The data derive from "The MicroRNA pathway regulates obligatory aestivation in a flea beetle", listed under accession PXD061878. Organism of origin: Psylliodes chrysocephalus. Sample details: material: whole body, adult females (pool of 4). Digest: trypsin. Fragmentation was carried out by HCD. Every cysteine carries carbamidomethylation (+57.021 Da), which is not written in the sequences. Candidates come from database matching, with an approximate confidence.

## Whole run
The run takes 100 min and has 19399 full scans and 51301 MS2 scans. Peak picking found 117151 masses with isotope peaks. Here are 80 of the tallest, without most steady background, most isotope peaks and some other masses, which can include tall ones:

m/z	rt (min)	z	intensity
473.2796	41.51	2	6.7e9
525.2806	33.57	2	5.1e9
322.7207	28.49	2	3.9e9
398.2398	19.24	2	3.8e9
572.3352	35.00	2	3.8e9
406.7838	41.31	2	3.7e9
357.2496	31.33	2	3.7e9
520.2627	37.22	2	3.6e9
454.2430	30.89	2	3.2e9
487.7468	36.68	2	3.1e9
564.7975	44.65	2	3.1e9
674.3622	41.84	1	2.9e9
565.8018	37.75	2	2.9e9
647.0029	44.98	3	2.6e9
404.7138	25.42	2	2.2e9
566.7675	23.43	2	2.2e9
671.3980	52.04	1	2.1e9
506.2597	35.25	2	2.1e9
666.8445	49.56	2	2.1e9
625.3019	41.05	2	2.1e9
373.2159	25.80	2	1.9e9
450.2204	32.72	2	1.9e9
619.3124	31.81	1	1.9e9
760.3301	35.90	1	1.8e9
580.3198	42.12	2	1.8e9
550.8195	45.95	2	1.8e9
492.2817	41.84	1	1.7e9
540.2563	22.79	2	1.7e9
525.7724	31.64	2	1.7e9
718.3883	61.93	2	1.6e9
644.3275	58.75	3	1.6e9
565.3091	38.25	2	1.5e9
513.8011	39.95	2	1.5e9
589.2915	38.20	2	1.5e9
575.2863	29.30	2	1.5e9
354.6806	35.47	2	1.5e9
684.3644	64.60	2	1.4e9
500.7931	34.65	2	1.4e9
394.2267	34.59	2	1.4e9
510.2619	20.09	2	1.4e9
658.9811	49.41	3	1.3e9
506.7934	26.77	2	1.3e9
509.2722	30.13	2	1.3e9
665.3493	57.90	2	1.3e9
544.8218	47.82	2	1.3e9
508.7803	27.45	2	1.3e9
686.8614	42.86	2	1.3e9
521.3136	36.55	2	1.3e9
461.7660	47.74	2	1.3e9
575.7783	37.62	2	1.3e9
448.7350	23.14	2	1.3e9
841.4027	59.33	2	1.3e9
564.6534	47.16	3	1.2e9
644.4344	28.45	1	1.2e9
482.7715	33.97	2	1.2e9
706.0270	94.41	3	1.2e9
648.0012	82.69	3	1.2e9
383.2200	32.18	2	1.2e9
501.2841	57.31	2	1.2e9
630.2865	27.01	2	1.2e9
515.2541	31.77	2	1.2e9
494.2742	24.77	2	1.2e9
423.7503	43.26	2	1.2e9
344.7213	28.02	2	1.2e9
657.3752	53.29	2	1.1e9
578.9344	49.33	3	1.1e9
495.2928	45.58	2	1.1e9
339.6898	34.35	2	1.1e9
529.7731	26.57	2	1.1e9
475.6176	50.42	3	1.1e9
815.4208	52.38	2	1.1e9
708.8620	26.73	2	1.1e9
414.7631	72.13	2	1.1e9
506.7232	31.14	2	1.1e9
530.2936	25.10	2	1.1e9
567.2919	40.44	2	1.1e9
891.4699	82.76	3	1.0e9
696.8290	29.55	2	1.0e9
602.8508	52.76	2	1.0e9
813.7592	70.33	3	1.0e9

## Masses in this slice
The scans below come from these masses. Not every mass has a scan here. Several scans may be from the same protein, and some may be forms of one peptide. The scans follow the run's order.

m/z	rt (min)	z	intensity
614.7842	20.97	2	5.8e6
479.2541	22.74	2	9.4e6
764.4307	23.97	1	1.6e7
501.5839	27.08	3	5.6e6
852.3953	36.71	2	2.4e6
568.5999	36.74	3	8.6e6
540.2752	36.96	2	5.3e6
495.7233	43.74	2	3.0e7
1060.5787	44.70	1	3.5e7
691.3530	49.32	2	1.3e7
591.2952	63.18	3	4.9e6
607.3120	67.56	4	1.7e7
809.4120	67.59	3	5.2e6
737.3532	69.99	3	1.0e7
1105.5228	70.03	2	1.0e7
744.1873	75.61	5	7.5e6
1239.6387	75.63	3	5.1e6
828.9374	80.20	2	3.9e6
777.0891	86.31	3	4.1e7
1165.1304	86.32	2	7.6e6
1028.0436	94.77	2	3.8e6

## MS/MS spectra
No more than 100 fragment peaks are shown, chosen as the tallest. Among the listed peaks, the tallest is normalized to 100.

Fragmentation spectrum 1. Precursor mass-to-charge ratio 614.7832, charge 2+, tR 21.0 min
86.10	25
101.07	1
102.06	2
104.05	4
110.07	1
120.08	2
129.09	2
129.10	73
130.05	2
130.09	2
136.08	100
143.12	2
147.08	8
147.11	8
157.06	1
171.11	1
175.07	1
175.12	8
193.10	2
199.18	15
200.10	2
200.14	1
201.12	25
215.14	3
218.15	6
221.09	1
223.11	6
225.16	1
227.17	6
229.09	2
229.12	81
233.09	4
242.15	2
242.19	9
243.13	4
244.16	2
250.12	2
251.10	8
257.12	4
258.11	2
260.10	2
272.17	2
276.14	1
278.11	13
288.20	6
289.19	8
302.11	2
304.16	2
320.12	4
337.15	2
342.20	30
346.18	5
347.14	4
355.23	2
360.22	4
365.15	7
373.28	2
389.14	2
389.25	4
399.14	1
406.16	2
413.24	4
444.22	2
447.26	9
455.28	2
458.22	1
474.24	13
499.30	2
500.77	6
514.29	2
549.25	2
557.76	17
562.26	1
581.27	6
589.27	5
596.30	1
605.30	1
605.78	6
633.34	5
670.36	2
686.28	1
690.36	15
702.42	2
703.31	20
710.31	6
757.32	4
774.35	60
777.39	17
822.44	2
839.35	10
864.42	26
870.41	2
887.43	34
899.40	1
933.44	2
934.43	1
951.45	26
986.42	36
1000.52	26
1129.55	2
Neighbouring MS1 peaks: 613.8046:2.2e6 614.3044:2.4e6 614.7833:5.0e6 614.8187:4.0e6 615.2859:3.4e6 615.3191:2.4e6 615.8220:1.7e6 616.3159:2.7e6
Leading candidate: GGYSSSGWSAAAK
Match confidence: high, 99%
Source protein: Acetyl-CoA carboxylase (PSYICH_LOCUS350, A0A9P0CJ11)
Matched peaks:
136.08  Y immonium
129.10  y1-H2O
864.42  y9
951.45  y10
201.12  y2-NH3
557.76  y11^2+
777.39  y8
690.36  y7
278.11  b3
447.26  y5
147.11  y1
289.19  y3
365.15  b4
218.15  y2
605.78  prec-H2O^2+
633.34  y6
360.22  y4
347.14  b4-H2O
130.09  y1-NH3
260.10  b3-H2O
337.15  a4
549.25  y11-NH3^2+
250.12  a3
933.44  y10-H2O
934.43  y10-NH3
200.14  y2-H2O

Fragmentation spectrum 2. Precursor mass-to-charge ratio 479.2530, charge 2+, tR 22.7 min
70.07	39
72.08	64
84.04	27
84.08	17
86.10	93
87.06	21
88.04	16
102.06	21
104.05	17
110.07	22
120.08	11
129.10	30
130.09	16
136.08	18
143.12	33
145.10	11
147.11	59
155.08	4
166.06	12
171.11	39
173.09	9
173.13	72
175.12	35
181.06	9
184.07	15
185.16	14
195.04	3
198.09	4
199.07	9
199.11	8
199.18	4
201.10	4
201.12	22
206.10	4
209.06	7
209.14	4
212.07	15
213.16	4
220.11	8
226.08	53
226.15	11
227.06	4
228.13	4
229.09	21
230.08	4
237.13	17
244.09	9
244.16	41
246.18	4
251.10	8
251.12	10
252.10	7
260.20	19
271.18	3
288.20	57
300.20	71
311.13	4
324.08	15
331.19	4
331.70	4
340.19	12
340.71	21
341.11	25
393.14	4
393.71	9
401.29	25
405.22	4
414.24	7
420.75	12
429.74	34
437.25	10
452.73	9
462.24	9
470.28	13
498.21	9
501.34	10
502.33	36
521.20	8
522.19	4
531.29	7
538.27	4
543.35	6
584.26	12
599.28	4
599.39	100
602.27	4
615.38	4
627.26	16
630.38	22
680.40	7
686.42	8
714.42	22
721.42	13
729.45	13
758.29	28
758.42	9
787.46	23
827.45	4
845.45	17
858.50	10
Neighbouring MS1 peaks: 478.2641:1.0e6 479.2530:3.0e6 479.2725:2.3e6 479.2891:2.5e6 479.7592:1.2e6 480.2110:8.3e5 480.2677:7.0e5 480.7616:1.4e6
Leading candidate: ENDPTILR
Match confidence: high, 99%
Source protein: Acetyl-CoA carboxylase (PSYICH_LOCUS350, A0A9P0CJ11)
Matched peaks:
599.39  y5
86.10  L/I immonium
300.20  y5^2+
288.20  y2
226.08  b2-H2O
70.07  P immonium
502.33  y4
175.12  y1
84.04  E-H2O immonium
341.11  b3-H2O
401.29  y3
714.42  y6
87.06  N immonium
102.06  a1
88.04  D immonium
244.09  b2
227.06  b2-NH3
271.18  y2-NH3
Likely co-fragmented peptide: VATANQLLK [z=2] - y1 147.11, b2 171.11, y2 260.20, y4 501.34, y5 615.38, y6 686.42, y7 787.46

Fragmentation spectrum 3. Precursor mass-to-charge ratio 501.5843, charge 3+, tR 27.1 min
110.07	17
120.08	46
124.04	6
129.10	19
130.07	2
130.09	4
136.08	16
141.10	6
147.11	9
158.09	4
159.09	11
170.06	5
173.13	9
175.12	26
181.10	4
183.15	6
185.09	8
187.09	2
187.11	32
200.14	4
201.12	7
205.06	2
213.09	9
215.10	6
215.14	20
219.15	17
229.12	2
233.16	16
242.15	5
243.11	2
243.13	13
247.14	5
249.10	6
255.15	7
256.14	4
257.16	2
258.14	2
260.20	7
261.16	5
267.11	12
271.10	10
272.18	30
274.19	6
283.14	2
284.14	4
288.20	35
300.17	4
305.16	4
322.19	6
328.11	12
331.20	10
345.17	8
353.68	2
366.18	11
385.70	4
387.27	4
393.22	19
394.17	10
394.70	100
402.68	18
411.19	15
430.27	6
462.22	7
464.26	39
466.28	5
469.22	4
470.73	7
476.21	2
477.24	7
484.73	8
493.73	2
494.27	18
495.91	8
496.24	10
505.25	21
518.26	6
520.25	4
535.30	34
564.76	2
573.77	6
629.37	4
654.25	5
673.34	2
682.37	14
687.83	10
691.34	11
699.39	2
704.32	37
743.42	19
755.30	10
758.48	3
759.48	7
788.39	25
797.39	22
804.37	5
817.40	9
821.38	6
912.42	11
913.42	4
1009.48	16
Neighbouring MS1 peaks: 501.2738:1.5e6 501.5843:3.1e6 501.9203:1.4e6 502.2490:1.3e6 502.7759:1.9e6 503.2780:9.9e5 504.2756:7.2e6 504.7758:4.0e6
Leading candidate: KVEHPDDFAAAFR
Match confidence: high, 99%
Source protein: Acetyl-CoA carboxylase (PSYICH_LOCUS350, A0A9P0CJ11)
Matched peaks:
120.08  F immonium
464.26  y4
535.30  y5
175.12  y1
797.39  y7
505.25  y9^2+
393.22  y3
402.68  b7-NH3^2+
494.27  b4
110.07  H immonium
1009.48  y9
411.19  b7^2+
682.37  y6
328.11  int PDD
912.42  y8
366.18  int VEH
496.24  prec-NH3^3+ isotope
687.83  y12^2+
484.73  b8^2+
345.17  b6-NH3^2+
495.91  prec-NH3^3+
477.24  b4-NH3
573.77  y10^2+
322.19  y2
821.38  b7
466.28  a4
305.16  y2-NH3
520.25  b9^2+
158.09  y1-NH3
353.68  b6^2+
564.76  y10-H2O^2+
476.21  b8-NH3^2+

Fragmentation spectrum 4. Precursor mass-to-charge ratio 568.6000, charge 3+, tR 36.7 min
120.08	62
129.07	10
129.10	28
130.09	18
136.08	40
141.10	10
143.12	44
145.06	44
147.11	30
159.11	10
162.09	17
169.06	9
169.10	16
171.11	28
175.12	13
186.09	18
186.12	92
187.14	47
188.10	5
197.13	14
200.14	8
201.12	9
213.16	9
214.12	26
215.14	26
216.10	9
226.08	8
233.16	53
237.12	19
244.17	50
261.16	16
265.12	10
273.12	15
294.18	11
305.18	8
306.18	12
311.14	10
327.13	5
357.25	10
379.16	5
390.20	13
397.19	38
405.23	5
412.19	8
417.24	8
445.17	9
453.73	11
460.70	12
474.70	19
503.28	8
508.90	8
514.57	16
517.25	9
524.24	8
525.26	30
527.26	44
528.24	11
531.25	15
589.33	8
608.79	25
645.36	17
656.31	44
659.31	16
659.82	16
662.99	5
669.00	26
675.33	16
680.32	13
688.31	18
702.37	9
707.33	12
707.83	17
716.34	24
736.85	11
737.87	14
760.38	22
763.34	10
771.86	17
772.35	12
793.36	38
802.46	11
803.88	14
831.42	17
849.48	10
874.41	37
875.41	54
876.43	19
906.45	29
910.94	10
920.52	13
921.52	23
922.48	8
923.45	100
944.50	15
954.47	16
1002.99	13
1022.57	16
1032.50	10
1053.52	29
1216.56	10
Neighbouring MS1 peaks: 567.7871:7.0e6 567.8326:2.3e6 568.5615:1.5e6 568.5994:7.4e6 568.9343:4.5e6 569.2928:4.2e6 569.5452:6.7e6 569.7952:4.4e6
Leading candidate: SGQNTYFLHMSGSFK
Match confidence: high, 99%
Source protein: Acetyl-CoA carboxylase (PSYICH_LOCUS350, A0A9P0CJ11)
Matched peaks:
120.08  F immonium
527.26  y9^2+
145.06  b2
656.31  y6
136.08  Y immonium
793.36  y7
397.19  y7^2+
525.26  y5
147.11  y1
906.45  y8
1053.52  y9
129.10  y1-H2O
608.79  y10^2+
716.34  y12^2+
130.09  y1-NH3
707.83  y12-NH3^2+
771.86  y13-NH3^2+
659.82  y11^2+ isotope
659.31  y11^2+
273.12  b3
707.33  y12-H2O^2+
453.73  y8^2+
294.18  y2
412.19  int TYF
379.16  int NTY

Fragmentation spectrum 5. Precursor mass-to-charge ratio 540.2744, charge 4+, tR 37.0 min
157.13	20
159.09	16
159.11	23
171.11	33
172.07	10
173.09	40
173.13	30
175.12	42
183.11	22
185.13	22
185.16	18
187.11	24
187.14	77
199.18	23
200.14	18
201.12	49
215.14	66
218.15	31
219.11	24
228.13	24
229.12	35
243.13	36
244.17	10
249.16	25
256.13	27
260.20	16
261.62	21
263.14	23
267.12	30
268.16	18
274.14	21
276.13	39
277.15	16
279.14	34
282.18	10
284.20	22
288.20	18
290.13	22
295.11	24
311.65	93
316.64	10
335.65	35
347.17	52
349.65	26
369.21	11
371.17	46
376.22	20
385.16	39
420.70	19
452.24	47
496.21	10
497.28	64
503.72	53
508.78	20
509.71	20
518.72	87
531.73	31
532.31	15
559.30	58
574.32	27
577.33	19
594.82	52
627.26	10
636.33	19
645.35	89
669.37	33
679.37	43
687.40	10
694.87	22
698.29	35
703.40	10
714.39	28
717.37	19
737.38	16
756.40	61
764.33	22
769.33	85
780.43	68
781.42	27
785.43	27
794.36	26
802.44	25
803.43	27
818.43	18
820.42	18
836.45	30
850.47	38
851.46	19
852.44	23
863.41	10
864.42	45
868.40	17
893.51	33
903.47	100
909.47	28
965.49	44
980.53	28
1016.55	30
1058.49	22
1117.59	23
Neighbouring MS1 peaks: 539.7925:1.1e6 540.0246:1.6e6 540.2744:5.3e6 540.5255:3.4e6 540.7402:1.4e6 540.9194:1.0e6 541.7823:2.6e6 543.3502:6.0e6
Leading candidate: HKDDMAAVTATIFSHSQVAK at M+1
Match confidence: high, 99%
Source protein: Acetyl-CoA carboxylase (PSYICH_LOCUS350, A0A9P0CJ11)
Matched peaks:
903.47  y8
645.35  y12^2+
769.33  b7
756.40  y7
559.30  y10^2+
594.82  y11^2+
201.12  y2-NH3
452.24  y8^2+
385.16  b7^2+
698.29  b6
669.37  y6
218.15  y2
1016.55  y9
256.13  int TAT-H2O
349.65  b6^2+
159.11  y3^2+
1117.59  y10
694.87  y13^2+
274.14  int TAT
508.78  y9^2+
636.33  y12-H2O^2+
200.14  y2-H2O
868.40  b8
532.31  y5
627.26  b5
496.21  b4

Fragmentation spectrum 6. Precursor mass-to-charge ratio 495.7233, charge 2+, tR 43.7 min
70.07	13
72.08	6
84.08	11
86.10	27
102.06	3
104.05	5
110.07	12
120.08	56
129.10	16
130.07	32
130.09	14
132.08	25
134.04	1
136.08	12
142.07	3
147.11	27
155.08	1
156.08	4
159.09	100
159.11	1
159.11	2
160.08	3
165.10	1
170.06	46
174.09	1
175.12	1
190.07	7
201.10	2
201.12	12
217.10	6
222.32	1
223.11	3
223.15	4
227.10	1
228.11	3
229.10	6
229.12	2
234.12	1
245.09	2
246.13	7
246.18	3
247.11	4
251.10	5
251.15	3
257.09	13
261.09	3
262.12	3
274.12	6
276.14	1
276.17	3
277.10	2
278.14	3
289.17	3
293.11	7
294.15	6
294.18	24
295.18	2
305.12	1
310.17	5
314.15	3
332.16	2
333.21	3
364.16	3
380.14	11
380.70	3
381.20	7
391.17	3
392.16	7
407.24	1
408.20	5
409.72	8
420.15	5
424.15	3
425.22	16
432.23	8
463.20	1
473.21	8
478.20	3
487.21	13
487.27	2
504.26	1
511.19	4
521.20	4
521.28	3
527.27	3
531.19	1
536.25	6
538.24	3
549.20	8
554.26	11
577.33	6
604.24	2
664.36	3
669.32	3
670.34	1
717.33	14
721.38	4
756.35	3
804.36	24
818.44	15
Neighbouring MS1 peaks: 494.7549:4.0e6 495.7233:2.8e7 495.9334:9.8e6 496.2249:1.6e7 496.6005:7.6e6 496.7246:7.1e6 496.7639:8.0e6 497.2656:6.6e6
Leading candidate: WSYEMFK
Match confidence: high, 99%
Source protein: Acetyl-CoA carboxylase (PSYICH_LOCUS350, A0A9P0CJ11)
Matched peaks:
159.09  W immonium
120.08  F immonium
147.11  y1
294.18  y2
804.36  y6
129.10  y1-H2O
425.22  y3
717.33  y5
130.09  y1-NH3
487.21  prec-NH3^2+
136.08  Y immonium
554.26  y4
84.08  K-NH3 immonium
380.14  int SYE
246.13  a2
293.11  int YE
536.25  y4-H2O
274.12  b2
408.20  y3-NH3
104.05  M immonium
511.19  int SYEM
261.09  int EM
276.17  y2-H2O
424.15  int YEM
102.06  E immonium

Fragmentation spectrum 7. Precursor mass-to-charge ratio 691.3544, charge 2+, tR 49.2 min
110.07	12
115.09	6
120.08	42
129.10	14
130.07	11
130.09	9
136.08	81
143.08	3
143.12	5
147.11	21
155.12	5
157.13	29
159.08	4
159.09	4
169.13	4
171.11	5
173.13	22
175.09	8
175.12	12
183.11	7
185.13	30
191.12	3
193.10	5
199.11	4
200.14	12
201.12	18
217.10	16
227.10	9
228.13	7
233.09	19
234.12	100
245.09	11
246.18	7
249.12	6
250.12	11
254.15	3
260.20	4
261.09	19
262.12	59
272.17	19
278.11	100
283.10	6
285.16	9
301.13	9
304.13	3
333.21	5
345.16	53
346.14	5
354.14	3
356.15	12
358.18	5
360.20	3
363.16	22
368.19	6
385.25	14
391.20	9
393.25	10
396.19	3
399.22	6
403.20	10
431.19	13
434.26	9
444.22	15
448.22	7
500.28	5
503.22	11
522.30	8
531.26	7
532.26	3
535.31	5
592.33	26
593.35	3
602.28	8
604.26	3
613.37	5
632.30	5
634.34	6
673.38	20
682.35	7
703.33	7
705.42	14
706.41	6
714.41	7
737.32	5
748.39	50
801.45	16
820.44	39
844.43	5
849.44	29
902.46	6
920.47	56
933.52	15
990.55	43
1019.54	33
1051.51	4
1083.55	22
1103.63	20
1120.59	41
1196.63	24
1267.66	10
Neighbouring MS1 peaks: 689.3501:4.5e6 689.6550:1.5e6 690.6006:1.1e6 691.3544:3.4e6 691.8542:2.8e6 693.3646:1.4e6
Leading candidate: NFTVATPEEFVK
Match confidence: high, 99%
Source protein: Acetyl-CoA carboxylase (PSYICH_LOCUS350, A0A9P0CJ11)
Matched peaks:
234.12  a2
262.12  b2
920.47  y8
345.16  b3-H2O
748.39  y6
120.08  F immonium
1120.59  y10
1019.54  y9
849.44  y7
363.16  b3
147.11  y1
444.22  b4-H2O
129.10  y1-H2O
356.15  int PEE
503.22  int PEEF
245.09  b2-NH3
393.25  y3
1267.66  y11
130.09  y1-NH3
602.28  int PEEFV
522.30  y4
682.35  prec-H2O^2+
246.18  y2
634.34  y11^2+
902.46  y8-H2O
346.14  b3-NH3

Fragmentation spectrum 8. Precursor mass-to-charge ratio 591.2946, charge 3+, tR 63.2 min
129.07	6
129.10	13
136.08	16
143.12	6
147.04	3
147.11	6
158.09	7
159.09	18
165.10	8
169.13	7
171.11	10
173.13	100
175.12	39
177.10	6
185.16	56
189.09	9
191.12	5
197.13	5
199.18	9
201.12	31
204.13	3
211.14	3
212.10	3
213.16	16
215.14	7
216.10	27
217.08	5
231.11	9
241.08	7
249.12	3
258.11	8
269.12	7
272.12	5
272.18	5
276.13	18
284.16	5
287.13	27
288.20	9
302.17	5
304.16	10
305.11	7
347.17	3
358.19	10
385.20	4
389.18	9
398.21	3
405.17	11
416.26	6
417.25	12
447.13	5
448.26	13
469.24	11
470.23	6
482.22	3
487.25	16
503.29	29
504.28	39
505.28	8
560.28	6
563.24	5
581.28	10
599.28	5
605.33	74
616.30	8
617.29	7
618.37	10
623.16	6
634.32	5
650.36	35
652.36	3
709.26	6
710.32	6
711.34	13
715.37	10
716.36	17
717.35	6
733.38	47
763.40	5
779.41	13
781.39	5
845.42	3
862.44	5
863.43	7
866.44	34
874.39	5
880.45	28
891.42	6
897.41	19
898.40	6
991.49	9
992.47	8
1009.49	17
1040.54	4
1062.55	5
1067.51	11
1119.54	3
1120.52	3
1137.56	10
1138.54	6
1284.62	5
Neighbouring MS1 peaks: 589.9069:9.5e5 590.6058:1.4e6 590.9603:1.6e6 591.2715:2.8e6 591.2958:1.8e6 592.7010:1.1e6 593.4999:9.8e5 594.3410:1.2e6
Leading candidate: SITNAFQEFQTSLER at M+1
Match confidence: high, 99%
Source protein: Acetyl-CoA carboxylase (PSYICH_LOCUS350, A0A9P0CJ11)
Matched peaks:
173.13  a2
605.33  y5
733.38  y6
504.28  y4
175.12  y1
201.12  b2
880.45  y7
216.10  int TN
287.13  y2-NH3
276.13  int FQ
1009.49  y8
716.36  y6-NH3
487.25  b5
417.25  y3
469.24  b5-H2O
405.17  int FQE
715.37  y6-H2O
304.16  y2
358.19  y6-H2O^2+
1137.56  y9
991.49  y8-H2O
189.09  int TS
616.30  b6-H2O
992.47  y8-NH3
258.11  int QE
617.29  b6-NH3
863.43  y7-NH3
158.09  y1-NH3
215.14  int IT
891.42  b8
470.23  b5-NH3
560.28  y9-H2O^2+
634.32  b6
302.17  b3
874.39  b8-NH3
862.44  y7-H2O
197.13  int IT-H2O
1284.62  y10
284.16  b3-H2O
398.21  b4-H2O
1119.54  y9-H2O
1120.52  y9-NH3
347.17  int AFQ

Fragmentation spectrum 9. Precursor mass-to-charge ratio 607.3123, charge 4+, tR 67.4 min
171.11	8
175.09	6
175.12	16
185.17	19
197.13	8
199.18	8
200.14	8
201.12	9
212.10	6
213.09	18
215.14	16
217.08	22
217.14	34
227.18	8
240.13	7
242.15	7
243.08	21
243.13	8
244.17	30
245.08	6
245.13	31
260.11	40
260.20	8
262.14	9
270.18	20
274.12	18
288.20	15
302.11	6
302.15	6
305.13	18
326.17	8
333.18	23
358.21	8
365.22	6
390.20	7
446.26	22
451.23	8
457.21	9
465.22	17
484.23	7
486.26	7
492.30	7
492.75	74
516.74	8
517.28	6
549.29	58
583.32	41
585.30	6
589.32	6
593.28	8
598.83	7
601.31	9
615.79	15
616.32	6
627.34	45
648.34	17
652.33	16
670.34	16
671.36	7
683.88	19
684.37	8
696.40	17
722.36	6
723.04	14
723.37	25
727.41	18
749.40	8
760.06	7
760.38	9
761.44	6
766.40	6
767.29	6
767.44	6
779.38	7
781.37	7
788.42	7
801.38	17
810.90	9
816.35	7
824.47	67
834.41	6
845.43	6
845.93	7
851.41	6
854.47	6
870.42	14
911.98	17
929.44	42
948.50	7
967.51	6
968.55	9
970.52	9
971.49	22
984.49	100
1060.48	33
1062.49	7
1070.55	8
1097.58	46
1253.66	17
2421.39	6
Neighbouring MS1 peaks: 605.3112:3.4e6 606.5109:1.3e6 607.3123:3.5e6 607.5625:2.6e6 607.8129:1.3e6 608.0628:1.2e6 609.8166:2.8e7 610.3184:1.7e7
Leading candidate: MQSEKPDIMLGVICGALHIADK
Match confidence: high, 99%
Source protein: Acetyl-CoA carboxylase (PSYICH_LOCUS350, A0A9P0CJ11)
Matched peaks:
984.49  y9
492.75  y9^2+
824.47  y8
549.29  y10^2+
1097.58  y10
627.34  y12^2+
929.44  b8
583.32  y5
260.11  b2
217.14  int IM-CO
1060.48  b9
245.13  int IM
723.37  y20^3+ isotope
333.18  y3
446.26  y4
217.08  int SE
243.08  b2-NH3
270.18  int LGV
683.88  y13^2+
274.12  int IC
213.09  int PD
465.22  b8^2+
696.40  y6
911.98  y17^2+
1253.66  y12
615.79  b11^2+
723.04  y20^3+
457.21  int PDIM
262.14  y2
171.11  int LG
749.40  y14^2+
326.17  int PDI
816.35  b7
484.23  y9-NH3^2+
242.15  int GAL
598.83  y11^2+
967.51  y18-NH3^2+
302.15  int MLG
767.44  y7
722.36  b20^3+

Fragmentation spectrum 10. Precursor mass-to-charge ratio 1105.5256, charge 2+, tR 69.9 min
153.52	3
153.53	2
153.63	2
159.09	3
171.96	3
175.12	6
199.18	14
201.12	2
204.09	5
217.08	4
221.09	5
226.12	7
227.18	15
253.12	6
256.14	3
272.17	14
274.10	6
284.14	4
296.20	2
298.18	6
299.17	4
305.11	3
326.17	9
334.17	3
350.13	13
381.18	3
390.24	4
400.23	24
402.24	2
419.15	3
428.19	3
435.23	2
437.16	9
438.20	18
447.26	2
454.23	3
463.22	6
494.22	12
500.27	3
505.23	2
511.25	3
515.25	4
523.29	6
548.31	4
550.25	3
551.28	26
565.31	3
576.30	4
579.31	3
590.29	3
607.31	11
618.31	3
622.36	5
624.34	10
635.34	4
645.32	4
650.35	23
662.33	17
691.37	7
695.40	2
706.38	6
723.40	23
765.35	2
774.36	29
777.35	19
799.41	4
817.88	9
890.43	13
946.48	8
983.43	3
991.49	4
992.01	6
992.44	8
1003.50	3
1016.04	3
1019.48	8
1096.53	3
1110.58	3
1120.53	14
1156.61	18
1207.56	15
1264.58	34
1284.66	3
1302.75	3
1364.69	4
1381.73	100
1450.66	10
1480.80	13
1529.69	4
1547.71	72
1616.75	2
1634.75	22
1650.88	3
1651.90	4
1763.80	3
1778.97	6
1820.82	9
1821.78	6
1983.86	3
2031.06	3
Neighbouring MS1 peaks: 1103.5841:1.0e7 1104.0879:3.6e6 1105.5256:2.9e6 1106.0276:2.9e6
Leading candidate: LLYGESPWGSTEIDFDQPR
Match confidence: high, 99%
Source protein: Acetyl-CoA carboxylase (PSYICH_LOCUS350, A0A9P0CJ11)
Matched peaks:
1547.71  y13
1264.58  y11
774.36  y13^2+
400.23  y3
1634.75  y14
777.35  y6
662.33  y5
227.18  b2
1207.56  y10
199.18  a2
272.17  y2
1120.53  y9
350.13  int YGE
890.43  y7
1450.66  y12
817.88  y14^2+
1820.82  y16
946.48  b8
992.44  y17^2+
1019.48  y8
226.12  int QP
463.22  int LYGE
274.10  int GES
175.12  y1
221.09  int YG
645.32  b6-H2O
284.14  int PW
548.31  a5
515.25  y4
576.30  b5
1529.69  y13-H2O
217.08  int ES
390.24  b3
983.43  y17-H2O^2+
428.19  int SPWG
1096.53  prec-H2O^2+
1983.86  y17
256.14  int PW-CO
334.17  int LYG
1003.50  b9
159.09  W immonium
1763.80  y15
765.35  y13-H2O^2+
1616.75  y14-H2O
447.26  b4

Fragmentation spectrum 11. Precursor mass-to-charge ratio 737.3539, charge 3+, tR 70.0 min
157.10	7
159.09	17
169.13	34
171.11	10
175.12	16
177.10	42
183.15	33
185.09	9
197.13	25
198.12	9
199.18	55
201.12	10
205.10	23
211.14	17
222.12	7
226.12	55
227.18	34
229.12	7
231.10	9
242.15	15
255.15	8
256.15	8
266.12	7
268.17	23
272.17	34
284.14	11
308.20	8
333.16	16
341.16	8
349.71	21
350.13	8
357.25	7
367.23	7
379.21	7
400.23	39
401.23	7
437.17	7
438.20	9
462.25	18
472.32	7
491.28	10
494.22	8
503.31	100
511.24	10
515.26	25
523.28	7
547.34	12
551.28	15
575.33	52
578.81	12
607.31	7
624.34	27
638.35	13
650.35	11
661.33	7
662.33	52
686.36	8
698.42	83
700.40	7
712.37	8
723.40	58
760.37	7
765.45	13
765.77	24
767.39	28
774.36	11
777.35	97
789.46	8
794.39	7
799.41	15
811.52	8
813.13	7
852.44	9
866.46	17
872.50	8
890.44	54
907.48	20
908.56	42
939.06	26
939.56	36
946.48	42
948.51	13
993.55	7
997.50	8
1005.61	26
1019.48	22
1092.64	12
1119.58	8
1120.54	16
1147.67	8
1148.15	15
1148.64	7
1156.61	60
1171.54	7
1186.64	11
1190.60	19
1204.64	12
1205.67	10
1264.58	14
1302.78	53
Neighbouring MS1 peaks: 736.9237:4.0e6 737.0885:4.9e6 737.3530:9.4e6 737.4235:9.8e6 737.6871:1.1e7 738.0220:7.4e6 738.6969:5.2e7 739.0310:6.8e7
The same neutral mass as scan 10, in a different charge state and at about the same time. The peaks in common include that scan's y3, y4, y5, y6, y7, y8, y11 and y13^2+.
Leading candidate: LLYGESPWGSTEIDFDQPR
Match confidence: high, 99%
Source protein: Acetyl-CoA carboxylase (PSYICH_LOCUS350, A0A9P0CJ11)
Matched peaks:
777.35  y6
199.18  a2
890.44  y7
662.33  y5
946.48  b8
400.23  y3
272.17  y2
227.18  b2
515.26  y4
1019.48  y8
159.09  W immonium
175.12  y1
1264.58  y11
774.36  y13^2+
341.16  int PWG
255.15  y2-NH3
350.13  int YGE
437.17  int YGES

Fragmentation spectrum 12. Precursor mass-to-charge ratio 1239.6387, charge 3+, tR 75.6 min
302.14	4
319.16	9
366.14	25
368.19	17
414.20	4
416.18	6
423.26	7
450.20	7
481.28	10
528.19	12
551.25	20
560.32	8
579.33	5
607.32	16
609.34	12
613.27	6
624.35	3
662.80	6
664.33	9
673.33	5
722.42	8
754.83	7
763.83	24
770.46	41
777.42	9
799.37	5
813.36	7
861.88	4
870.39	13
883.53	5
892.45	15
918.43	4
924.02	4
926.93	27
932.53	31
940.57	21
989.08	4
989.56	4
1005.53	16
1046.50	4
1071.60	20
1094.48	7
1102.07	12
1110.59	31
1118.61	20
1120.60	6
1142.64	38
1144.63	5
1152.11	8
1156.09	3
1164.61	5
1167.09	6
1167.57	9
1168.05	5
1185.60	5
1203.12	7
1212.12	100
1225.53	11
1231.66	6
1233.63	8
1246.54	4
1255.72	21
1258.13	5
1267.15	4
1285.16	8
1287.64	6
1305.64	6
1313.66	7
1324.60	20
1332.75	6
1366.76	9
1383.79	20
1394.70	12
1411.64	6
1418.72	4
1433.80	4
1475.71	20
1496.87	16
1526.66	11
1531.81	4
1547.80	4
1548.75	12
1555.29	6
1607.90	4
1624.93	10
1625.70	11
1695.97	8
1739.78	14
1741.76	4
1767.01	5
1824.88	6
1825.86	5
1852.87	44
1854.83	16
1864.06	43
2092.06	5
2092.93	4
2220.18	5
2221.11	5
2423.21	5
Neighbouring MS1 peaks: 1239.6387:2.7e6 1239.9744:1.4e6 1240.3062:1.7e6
Leading candidate: LQVEHPCTEMVSDVNLPAAQLQIAMGLPLHYIK at M+1
Match confidence: high, 99%
Source protein: Acetyl-CoA carboxylase (PSYICH_LOCUS350, A0A9P0CJ11)
Matched peaks:
1852.87  b16
1864.06  y17
770.46  y6
1142.64  y10
932.53  y17^2+
926.93  b16^2+
763.83  b13^2+
940.57  y8
1255.72  y11
1383.79  y12
1071.60  y9
1324.60  b11
368.19  int PAAQ
1496.87  y13
607.32  b5
1739.78  b15
870.39  b15^2+
609.34  int PAAQLQ
1225.53  b10
1526.66  b13
481.28  int PAAQL
1624.93  y14
1366.76  y12-NH3
560.32  y4
1233.63  prec-NH3^3+
1695.97  y15
423.26  y3
754.83  b13-H2O^2+
1287.64  b23^2+
662.80  b11^2+
416.18  int SDVN
613.27  b10^2+
1555.29  y28^2+
1411.64  b12
579.33  a5
1144.63  y21-NH3^2+
1767.01  y16
924.02  y17-NH3^2+
302.14  int VSD
861.88  b15-NH3^2+
1046.50  b19^2+
1607.90  y14-NH3
624.35  int PLHYI

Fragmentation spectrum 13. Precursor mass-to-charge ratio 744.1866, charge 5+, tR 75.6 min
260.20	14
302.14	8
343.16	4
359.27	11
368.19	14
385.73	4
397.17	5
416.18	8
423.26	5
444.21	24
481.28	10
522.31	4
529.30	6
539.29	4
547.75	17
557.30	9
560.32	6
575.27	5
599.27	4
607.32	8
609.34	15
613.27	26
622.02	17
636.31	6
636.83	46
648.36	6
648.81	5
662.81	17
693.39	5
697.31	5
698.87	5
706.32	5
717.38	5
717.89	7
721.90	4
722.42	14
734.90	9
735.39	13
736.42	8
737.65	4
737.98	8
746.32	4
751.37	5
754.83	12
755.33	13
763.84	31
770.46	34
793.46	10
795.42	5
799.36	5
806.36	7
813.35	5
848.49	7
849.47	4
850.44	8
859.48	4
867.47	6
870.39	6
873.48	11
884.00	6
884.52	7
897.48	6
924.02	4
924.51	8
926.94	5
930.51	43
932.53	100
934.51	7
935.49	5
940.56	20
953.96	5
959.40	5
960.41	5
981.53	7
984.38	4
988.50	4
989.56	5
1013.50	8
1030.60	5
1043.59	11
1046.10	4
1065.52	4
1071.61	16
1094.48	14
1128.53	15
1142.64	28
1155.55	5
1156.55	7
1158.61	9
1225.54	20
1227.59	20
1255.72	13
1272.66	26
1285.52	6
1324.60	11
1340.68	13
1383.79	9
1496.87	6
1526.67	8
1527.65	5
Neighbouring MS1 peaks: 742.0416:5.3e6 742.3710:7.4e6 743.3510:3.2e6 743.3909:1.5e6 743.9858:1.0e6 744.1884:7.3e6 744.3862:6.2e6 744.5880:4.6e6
Leading candidate: LQVEHPCTEMVSDVNLPAAQLQIAMGLPLHYIK at M+1
Match confidence: high, 99%
Source protein: Acetyl-CoA carboxylase (PSYICH_LOCUS350, A0A9P0CJ11)
Matched peaks:
932.53  y17^2+
770.46  y6
763.84  b13^2+
1142.64  y10
613.27  b10^2+
1225.54  b10
940.56  y8
547.75  b9^2+
622.02  y17^3+
662.81  b11^2+
1071.61  y9
609.34  int PAAQLQ
260.20  y2
368.19  int PAAQ
1255.72  y11
755.33  b13-NH3^2+
754.83  b13-H2O^2+
1324.60  b11
481.28  int PAAQL
1383.79  y12
302.14  int VSD
416.18  int SDVN
607.32  b5
1526.67  b13
848.49  y15^2+
560.32  y4
884.00  y16^2+
870.39  b15^2+
1496.87  y13
423.26  y3
926.94  b16^2+
697.31  b12-H2O^2+
706.32  b12^2+
1046.10  y19^2+
385.73  y6^2+
924.02  y17-NH3^2+

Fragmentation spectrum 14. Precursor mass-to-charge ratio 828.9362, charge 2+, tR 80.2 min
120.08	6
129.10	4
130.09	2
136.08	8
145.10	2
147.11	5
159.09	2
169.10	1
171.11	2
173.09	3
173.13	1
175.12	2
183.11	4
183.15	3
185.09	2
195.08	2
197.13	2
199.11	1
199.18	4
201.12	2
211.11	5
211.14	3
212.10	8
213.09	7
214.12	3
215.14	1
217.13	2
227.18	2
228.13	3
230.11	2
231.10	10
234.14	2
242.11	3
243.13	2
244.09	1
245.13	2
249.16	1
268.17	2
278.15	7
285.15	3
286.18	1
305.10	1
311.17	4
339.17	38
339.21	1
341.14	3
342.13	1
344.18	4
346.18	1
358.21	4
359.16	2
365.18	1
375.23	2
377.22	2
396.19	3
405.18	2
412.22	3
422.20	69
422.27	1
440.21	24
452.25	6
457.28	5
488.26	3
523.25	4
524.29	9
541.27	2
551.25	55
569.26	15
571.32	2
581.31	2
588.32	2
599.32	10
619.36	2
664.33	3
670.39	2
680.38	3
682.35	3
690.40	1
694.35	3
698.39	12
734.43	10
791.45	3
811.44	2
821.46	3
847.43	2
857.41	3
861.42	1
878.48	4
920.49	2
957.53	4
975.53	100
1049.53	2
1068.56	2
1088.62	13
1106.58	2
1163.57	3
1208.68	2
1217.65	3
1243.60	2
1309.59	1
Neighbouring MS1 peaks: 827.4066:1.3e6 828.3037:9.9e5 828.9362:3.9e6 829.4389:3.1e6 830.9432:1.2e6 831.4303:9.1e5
Leading candidate: (pyro)-QVQTEIPGSPIFVMK
Match confidence: high, 99%
Source protein: Acetyl-CoA carboxylase (PSYICH_LOCUS350, A0A9P0CJ11)
Matched peaks:
975.53  y9
422.20  b4-H2O
551.25  b5-H2O
339.17  b3
440.21  b4
569.26  b5
1088.62  y10
599.32  int PGSPIF
734.43  y6
231.10  int TE
524.29  y4
212.10  int QT-H2O
213.09  int TE-H2O
278.15  y2
120.08  F immonium
452.25  int PGSPI
457.28  int PIFV
147.11  y1
211.11  b2
129.10  y1-H2O
344.18  int TEI
183.11  a2
358.21  int PIF
878.48  y8
311.17  a3
183.15  int IP-CO
341.14  int QTE-H2O
412.22  a4
488.26  y9^2+
228.13  int VQ
242.11  int PGS
664.33  b6-H2O
821.46  y7
211.14  int IP
1217.65  y11
230.11  int QT
541.27  a5
377.22  y3
359.16  int QTE
588.32  int PIFVM
268.17  int IPG
130.09  y1-NH3
185.09  int SP
243.13  int EI
215.14  int EI-CO

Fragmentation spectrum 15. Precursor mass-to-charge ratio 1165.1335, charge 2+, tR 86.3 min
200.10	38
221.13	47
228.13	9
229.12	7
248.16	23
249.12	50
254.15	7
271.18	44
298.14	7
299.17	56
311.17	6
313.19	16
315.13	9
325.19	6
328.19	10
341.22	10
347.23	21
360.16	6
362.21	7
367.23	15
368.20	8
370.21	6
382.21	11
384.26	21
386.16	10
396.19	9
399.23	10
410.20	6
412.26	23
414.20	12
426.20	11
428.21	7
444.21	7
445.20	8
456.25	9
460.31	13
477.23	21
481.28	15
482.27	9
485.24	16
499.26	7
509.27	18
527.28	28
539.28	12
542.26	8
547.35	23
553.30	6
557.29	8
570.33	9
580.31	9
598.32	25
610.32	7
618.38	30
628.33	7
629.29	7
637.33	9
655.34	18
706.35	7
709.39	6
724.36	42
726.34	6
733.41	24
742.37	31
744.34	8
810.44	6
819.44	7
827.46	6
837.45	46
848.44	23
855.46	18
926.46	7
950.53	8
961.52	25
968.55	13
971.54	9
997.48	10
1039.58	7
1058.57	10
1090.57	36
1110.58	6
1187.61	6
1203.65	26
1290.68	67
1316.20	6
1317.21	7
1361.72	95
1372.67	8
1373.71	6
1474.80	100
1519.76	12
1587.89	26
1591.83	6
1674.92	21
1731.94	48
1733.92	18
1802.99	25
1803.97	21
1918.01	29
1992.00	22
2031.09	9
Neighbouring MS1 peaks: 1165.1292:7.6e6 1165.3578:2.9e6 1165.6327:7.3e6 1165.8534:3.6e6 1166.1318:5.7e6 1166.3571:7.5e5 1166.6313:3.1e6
Leading candidate: AGAVLDAGSIIASLELDDASLVTK
Match confidence: high, 99%
Source protein: Acetyl-CoA carboxylase (PSYICH_LOCUS350, A0A9P0CJ11)
Matched peaks:
1474.80  y14
1361.72  y13
1290.68  y12
299.17  b4
1731.94  y17
837.45  b10-H2O
271.18  a4
724.36  b9-H2O
200.10  b3
1090.57  y10
742.37  b9
618.38  y6
1918.01  y19
527.28  b6
1203.65  y11
1587.89  y15
1802.99  y18
961.52  y9
598.32  b7
733.41  y7
248.16  y2
848.44  y8
547.35  y5
412.26  b5
347.23  y3
384.26  a5
1674.92  y16
655.34  b8
509.27  b6-H2O
855.46  b10
968.55  b11
460.31  y4
328.19  int VLD
399.23  int AVLD
341.22  int GAVL
228.13  int GAV
2031.09  y20
637.33  b8-H2O
580.31  b7-H2O
570.33  a7
950.53  b11-H2O
1039.58  b12
229.12  int LD
827.46  a10

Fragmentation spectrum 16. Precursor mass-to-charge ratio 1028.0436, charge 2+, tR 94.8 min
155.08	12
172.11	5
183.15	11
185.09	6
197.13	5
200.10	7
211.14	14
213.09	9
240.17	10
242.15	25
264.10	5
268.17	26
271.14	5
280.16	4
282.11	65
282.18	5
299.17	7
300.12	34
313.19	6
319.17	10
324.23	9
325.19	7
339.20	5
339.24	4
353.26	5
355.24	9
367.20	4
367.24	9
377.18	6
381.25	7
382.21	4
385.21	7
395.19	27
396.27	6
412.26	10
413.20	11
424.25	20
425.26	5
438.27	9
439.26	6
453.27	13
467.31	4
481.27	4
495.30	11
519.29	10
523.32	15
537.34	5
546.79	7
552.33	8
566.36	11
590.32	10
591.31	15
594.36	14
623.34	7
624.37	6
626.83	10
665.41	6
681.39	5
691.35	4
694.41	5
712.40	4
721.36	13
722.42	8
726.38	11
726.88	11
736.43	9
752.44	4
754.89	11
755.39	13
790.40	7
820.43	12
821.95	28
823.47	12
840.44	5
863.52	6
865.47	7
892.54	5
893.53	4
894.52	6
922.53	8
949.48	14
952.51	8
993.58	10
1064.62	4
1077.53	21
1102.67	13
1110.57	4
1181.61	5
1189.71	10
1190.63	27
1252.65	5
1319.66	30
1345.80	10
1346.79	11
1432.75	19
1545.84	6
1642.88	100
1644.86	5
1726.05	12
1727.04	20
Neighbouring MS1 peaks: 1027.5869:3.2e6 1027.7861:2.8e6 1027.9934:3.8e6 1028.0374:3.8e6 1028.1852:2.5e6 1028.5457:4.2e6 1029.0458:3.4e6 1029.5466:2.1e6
Leading candidate: DPSLPLLELQEVMASISGR
Match confidence: high, 99%
Source protein: Acetyl-CoA carboxylase (PSYICH_LOCUS350, A0A9P0CJ11)
Matched peaks:
1642.88  y15
282.11  b3-H2O
300.12  b3
1319.66  y12
821.95  y15^2+
395.19  b4-H2O
242.15  int LQ
1077.53  y10
1432.75  y13
949.48  y9
211.14  int LP
721.36  y7
453.27  int PLLE
820.43  y8
566.36  int PLLEL
183.15  int LP-CO
413.20  b4
590.32  y6
519.29  y5
319.17  y3
324.23  int LPL
736.43  b7
213.09  b2
623.34  b6
385.21  a4
865.47  b8
185.09  a2
1545.84  y14
694.41  int PLLELQ

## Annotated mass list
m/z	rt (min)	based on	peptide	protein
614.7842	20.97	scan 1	GGYSSSGWSAAAK	Acetyl-CoA carboxylase (A0A9P0CJ11)
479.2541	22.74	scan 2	ENDPTILR	Acetyl-CoA carboxylase (A0A9P0CJ11)
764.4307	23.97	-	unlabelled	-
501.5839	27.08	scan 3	KVEHPDDFAAAFR	Acetyl-CoA carboxylase (A0A9P0CJ11)
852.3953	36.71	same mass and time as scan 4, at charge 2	SGQNTYFLHMSGSFK	Acetyl-CoA carboxylase (A0A9P0CJ11)
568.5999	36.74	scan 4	SGQNTYFLHMSGSFK	Acetyl-CoA carboxylase (A0A9P0CJ11)
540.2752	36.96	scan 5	HKDDMAAVTATIFSHSQVAK at M+1	Acetyl-CoA carboxylase (A0A9P0CJ11)
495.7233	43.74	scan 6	WSYEMFK	Acetyl-CoA carboxylase (A0A9P0CJ11)
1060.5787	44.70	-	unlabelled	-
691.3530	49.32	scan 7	NFTVATPEEFVK	Acetyl-CoA carboxylase (A0A9P0CJ11)
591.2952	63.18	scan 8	SITNAFQEFQTSLER at M+1	Acetyl-CoA carboxylase (A0A9P0CJ11)
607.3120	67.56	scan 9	MQSEKPDIMLGVICGALHIADK	Acetyl-CoA carboxylase (A0A9P0CJ11)
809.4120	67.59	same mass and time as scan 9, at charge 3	MQSEKPDIMLGVICGALHIADK	Acetyl-CoA carboxylase (A0A9P0CJ11)
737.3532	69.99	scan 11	LLYGESPWGSTEIDFDQPR	Acetyl-CoA carboxylase (A0A9P0CJ11)
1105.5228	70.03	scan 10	LLYGESPWGSTEIDFDQPR	Acetyl-CoA carboxylase (A0A9P0CJ11)
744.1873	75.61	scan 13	LQVEHPCTEMVSDVNLPAAQLQIAMGLPLHYIK at M+1	Acetyl-CoA carboxylase (A0A9P0CJ11)
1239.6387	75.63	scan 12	LQVEHPCTEMVSDVNLPAAQLQIAMGLPLHYIK at M+1	Acetyl-CoA carboxylase (A0A9P0CJ11)
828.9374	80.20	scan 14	(pyro)-QVQTEIPGSPIFVMK	Acetyl-CoA carboxylase (A0A9P0CJ11)
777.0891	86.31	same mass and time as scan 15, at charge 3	AGAVLDAGSIIASLELDDASLVTK	Acetyl-CoA carboxylase (A0A9P0CJ11)
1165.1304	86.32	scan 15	AGAVLDAGSIIASLELDDASLVTK	Acetyl-CoA carboxylase (A0A9P0CJ11)
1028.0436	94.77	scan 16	DPSLPLLELQEVMASISGR	Acetyl-CoA carboxylase (A0A9P0CJ11)

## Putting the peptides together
- Scans 1, 2, 3, 4, 5, 6, 7, 8, 9, 10, 11, 12, 13, 14, 15 and 16: 14 peptides of Acetyl-CoA carboxylase (PSYICH_LOCUS350, A0A9P0CJ11). These scans cover residues 135-147, 176-187, 217-223, 395-422, 514-546, 550-568, 693-729, 760-774, 820-827, 877-900, 964-982 and 1090-1109 of its 2444 residues.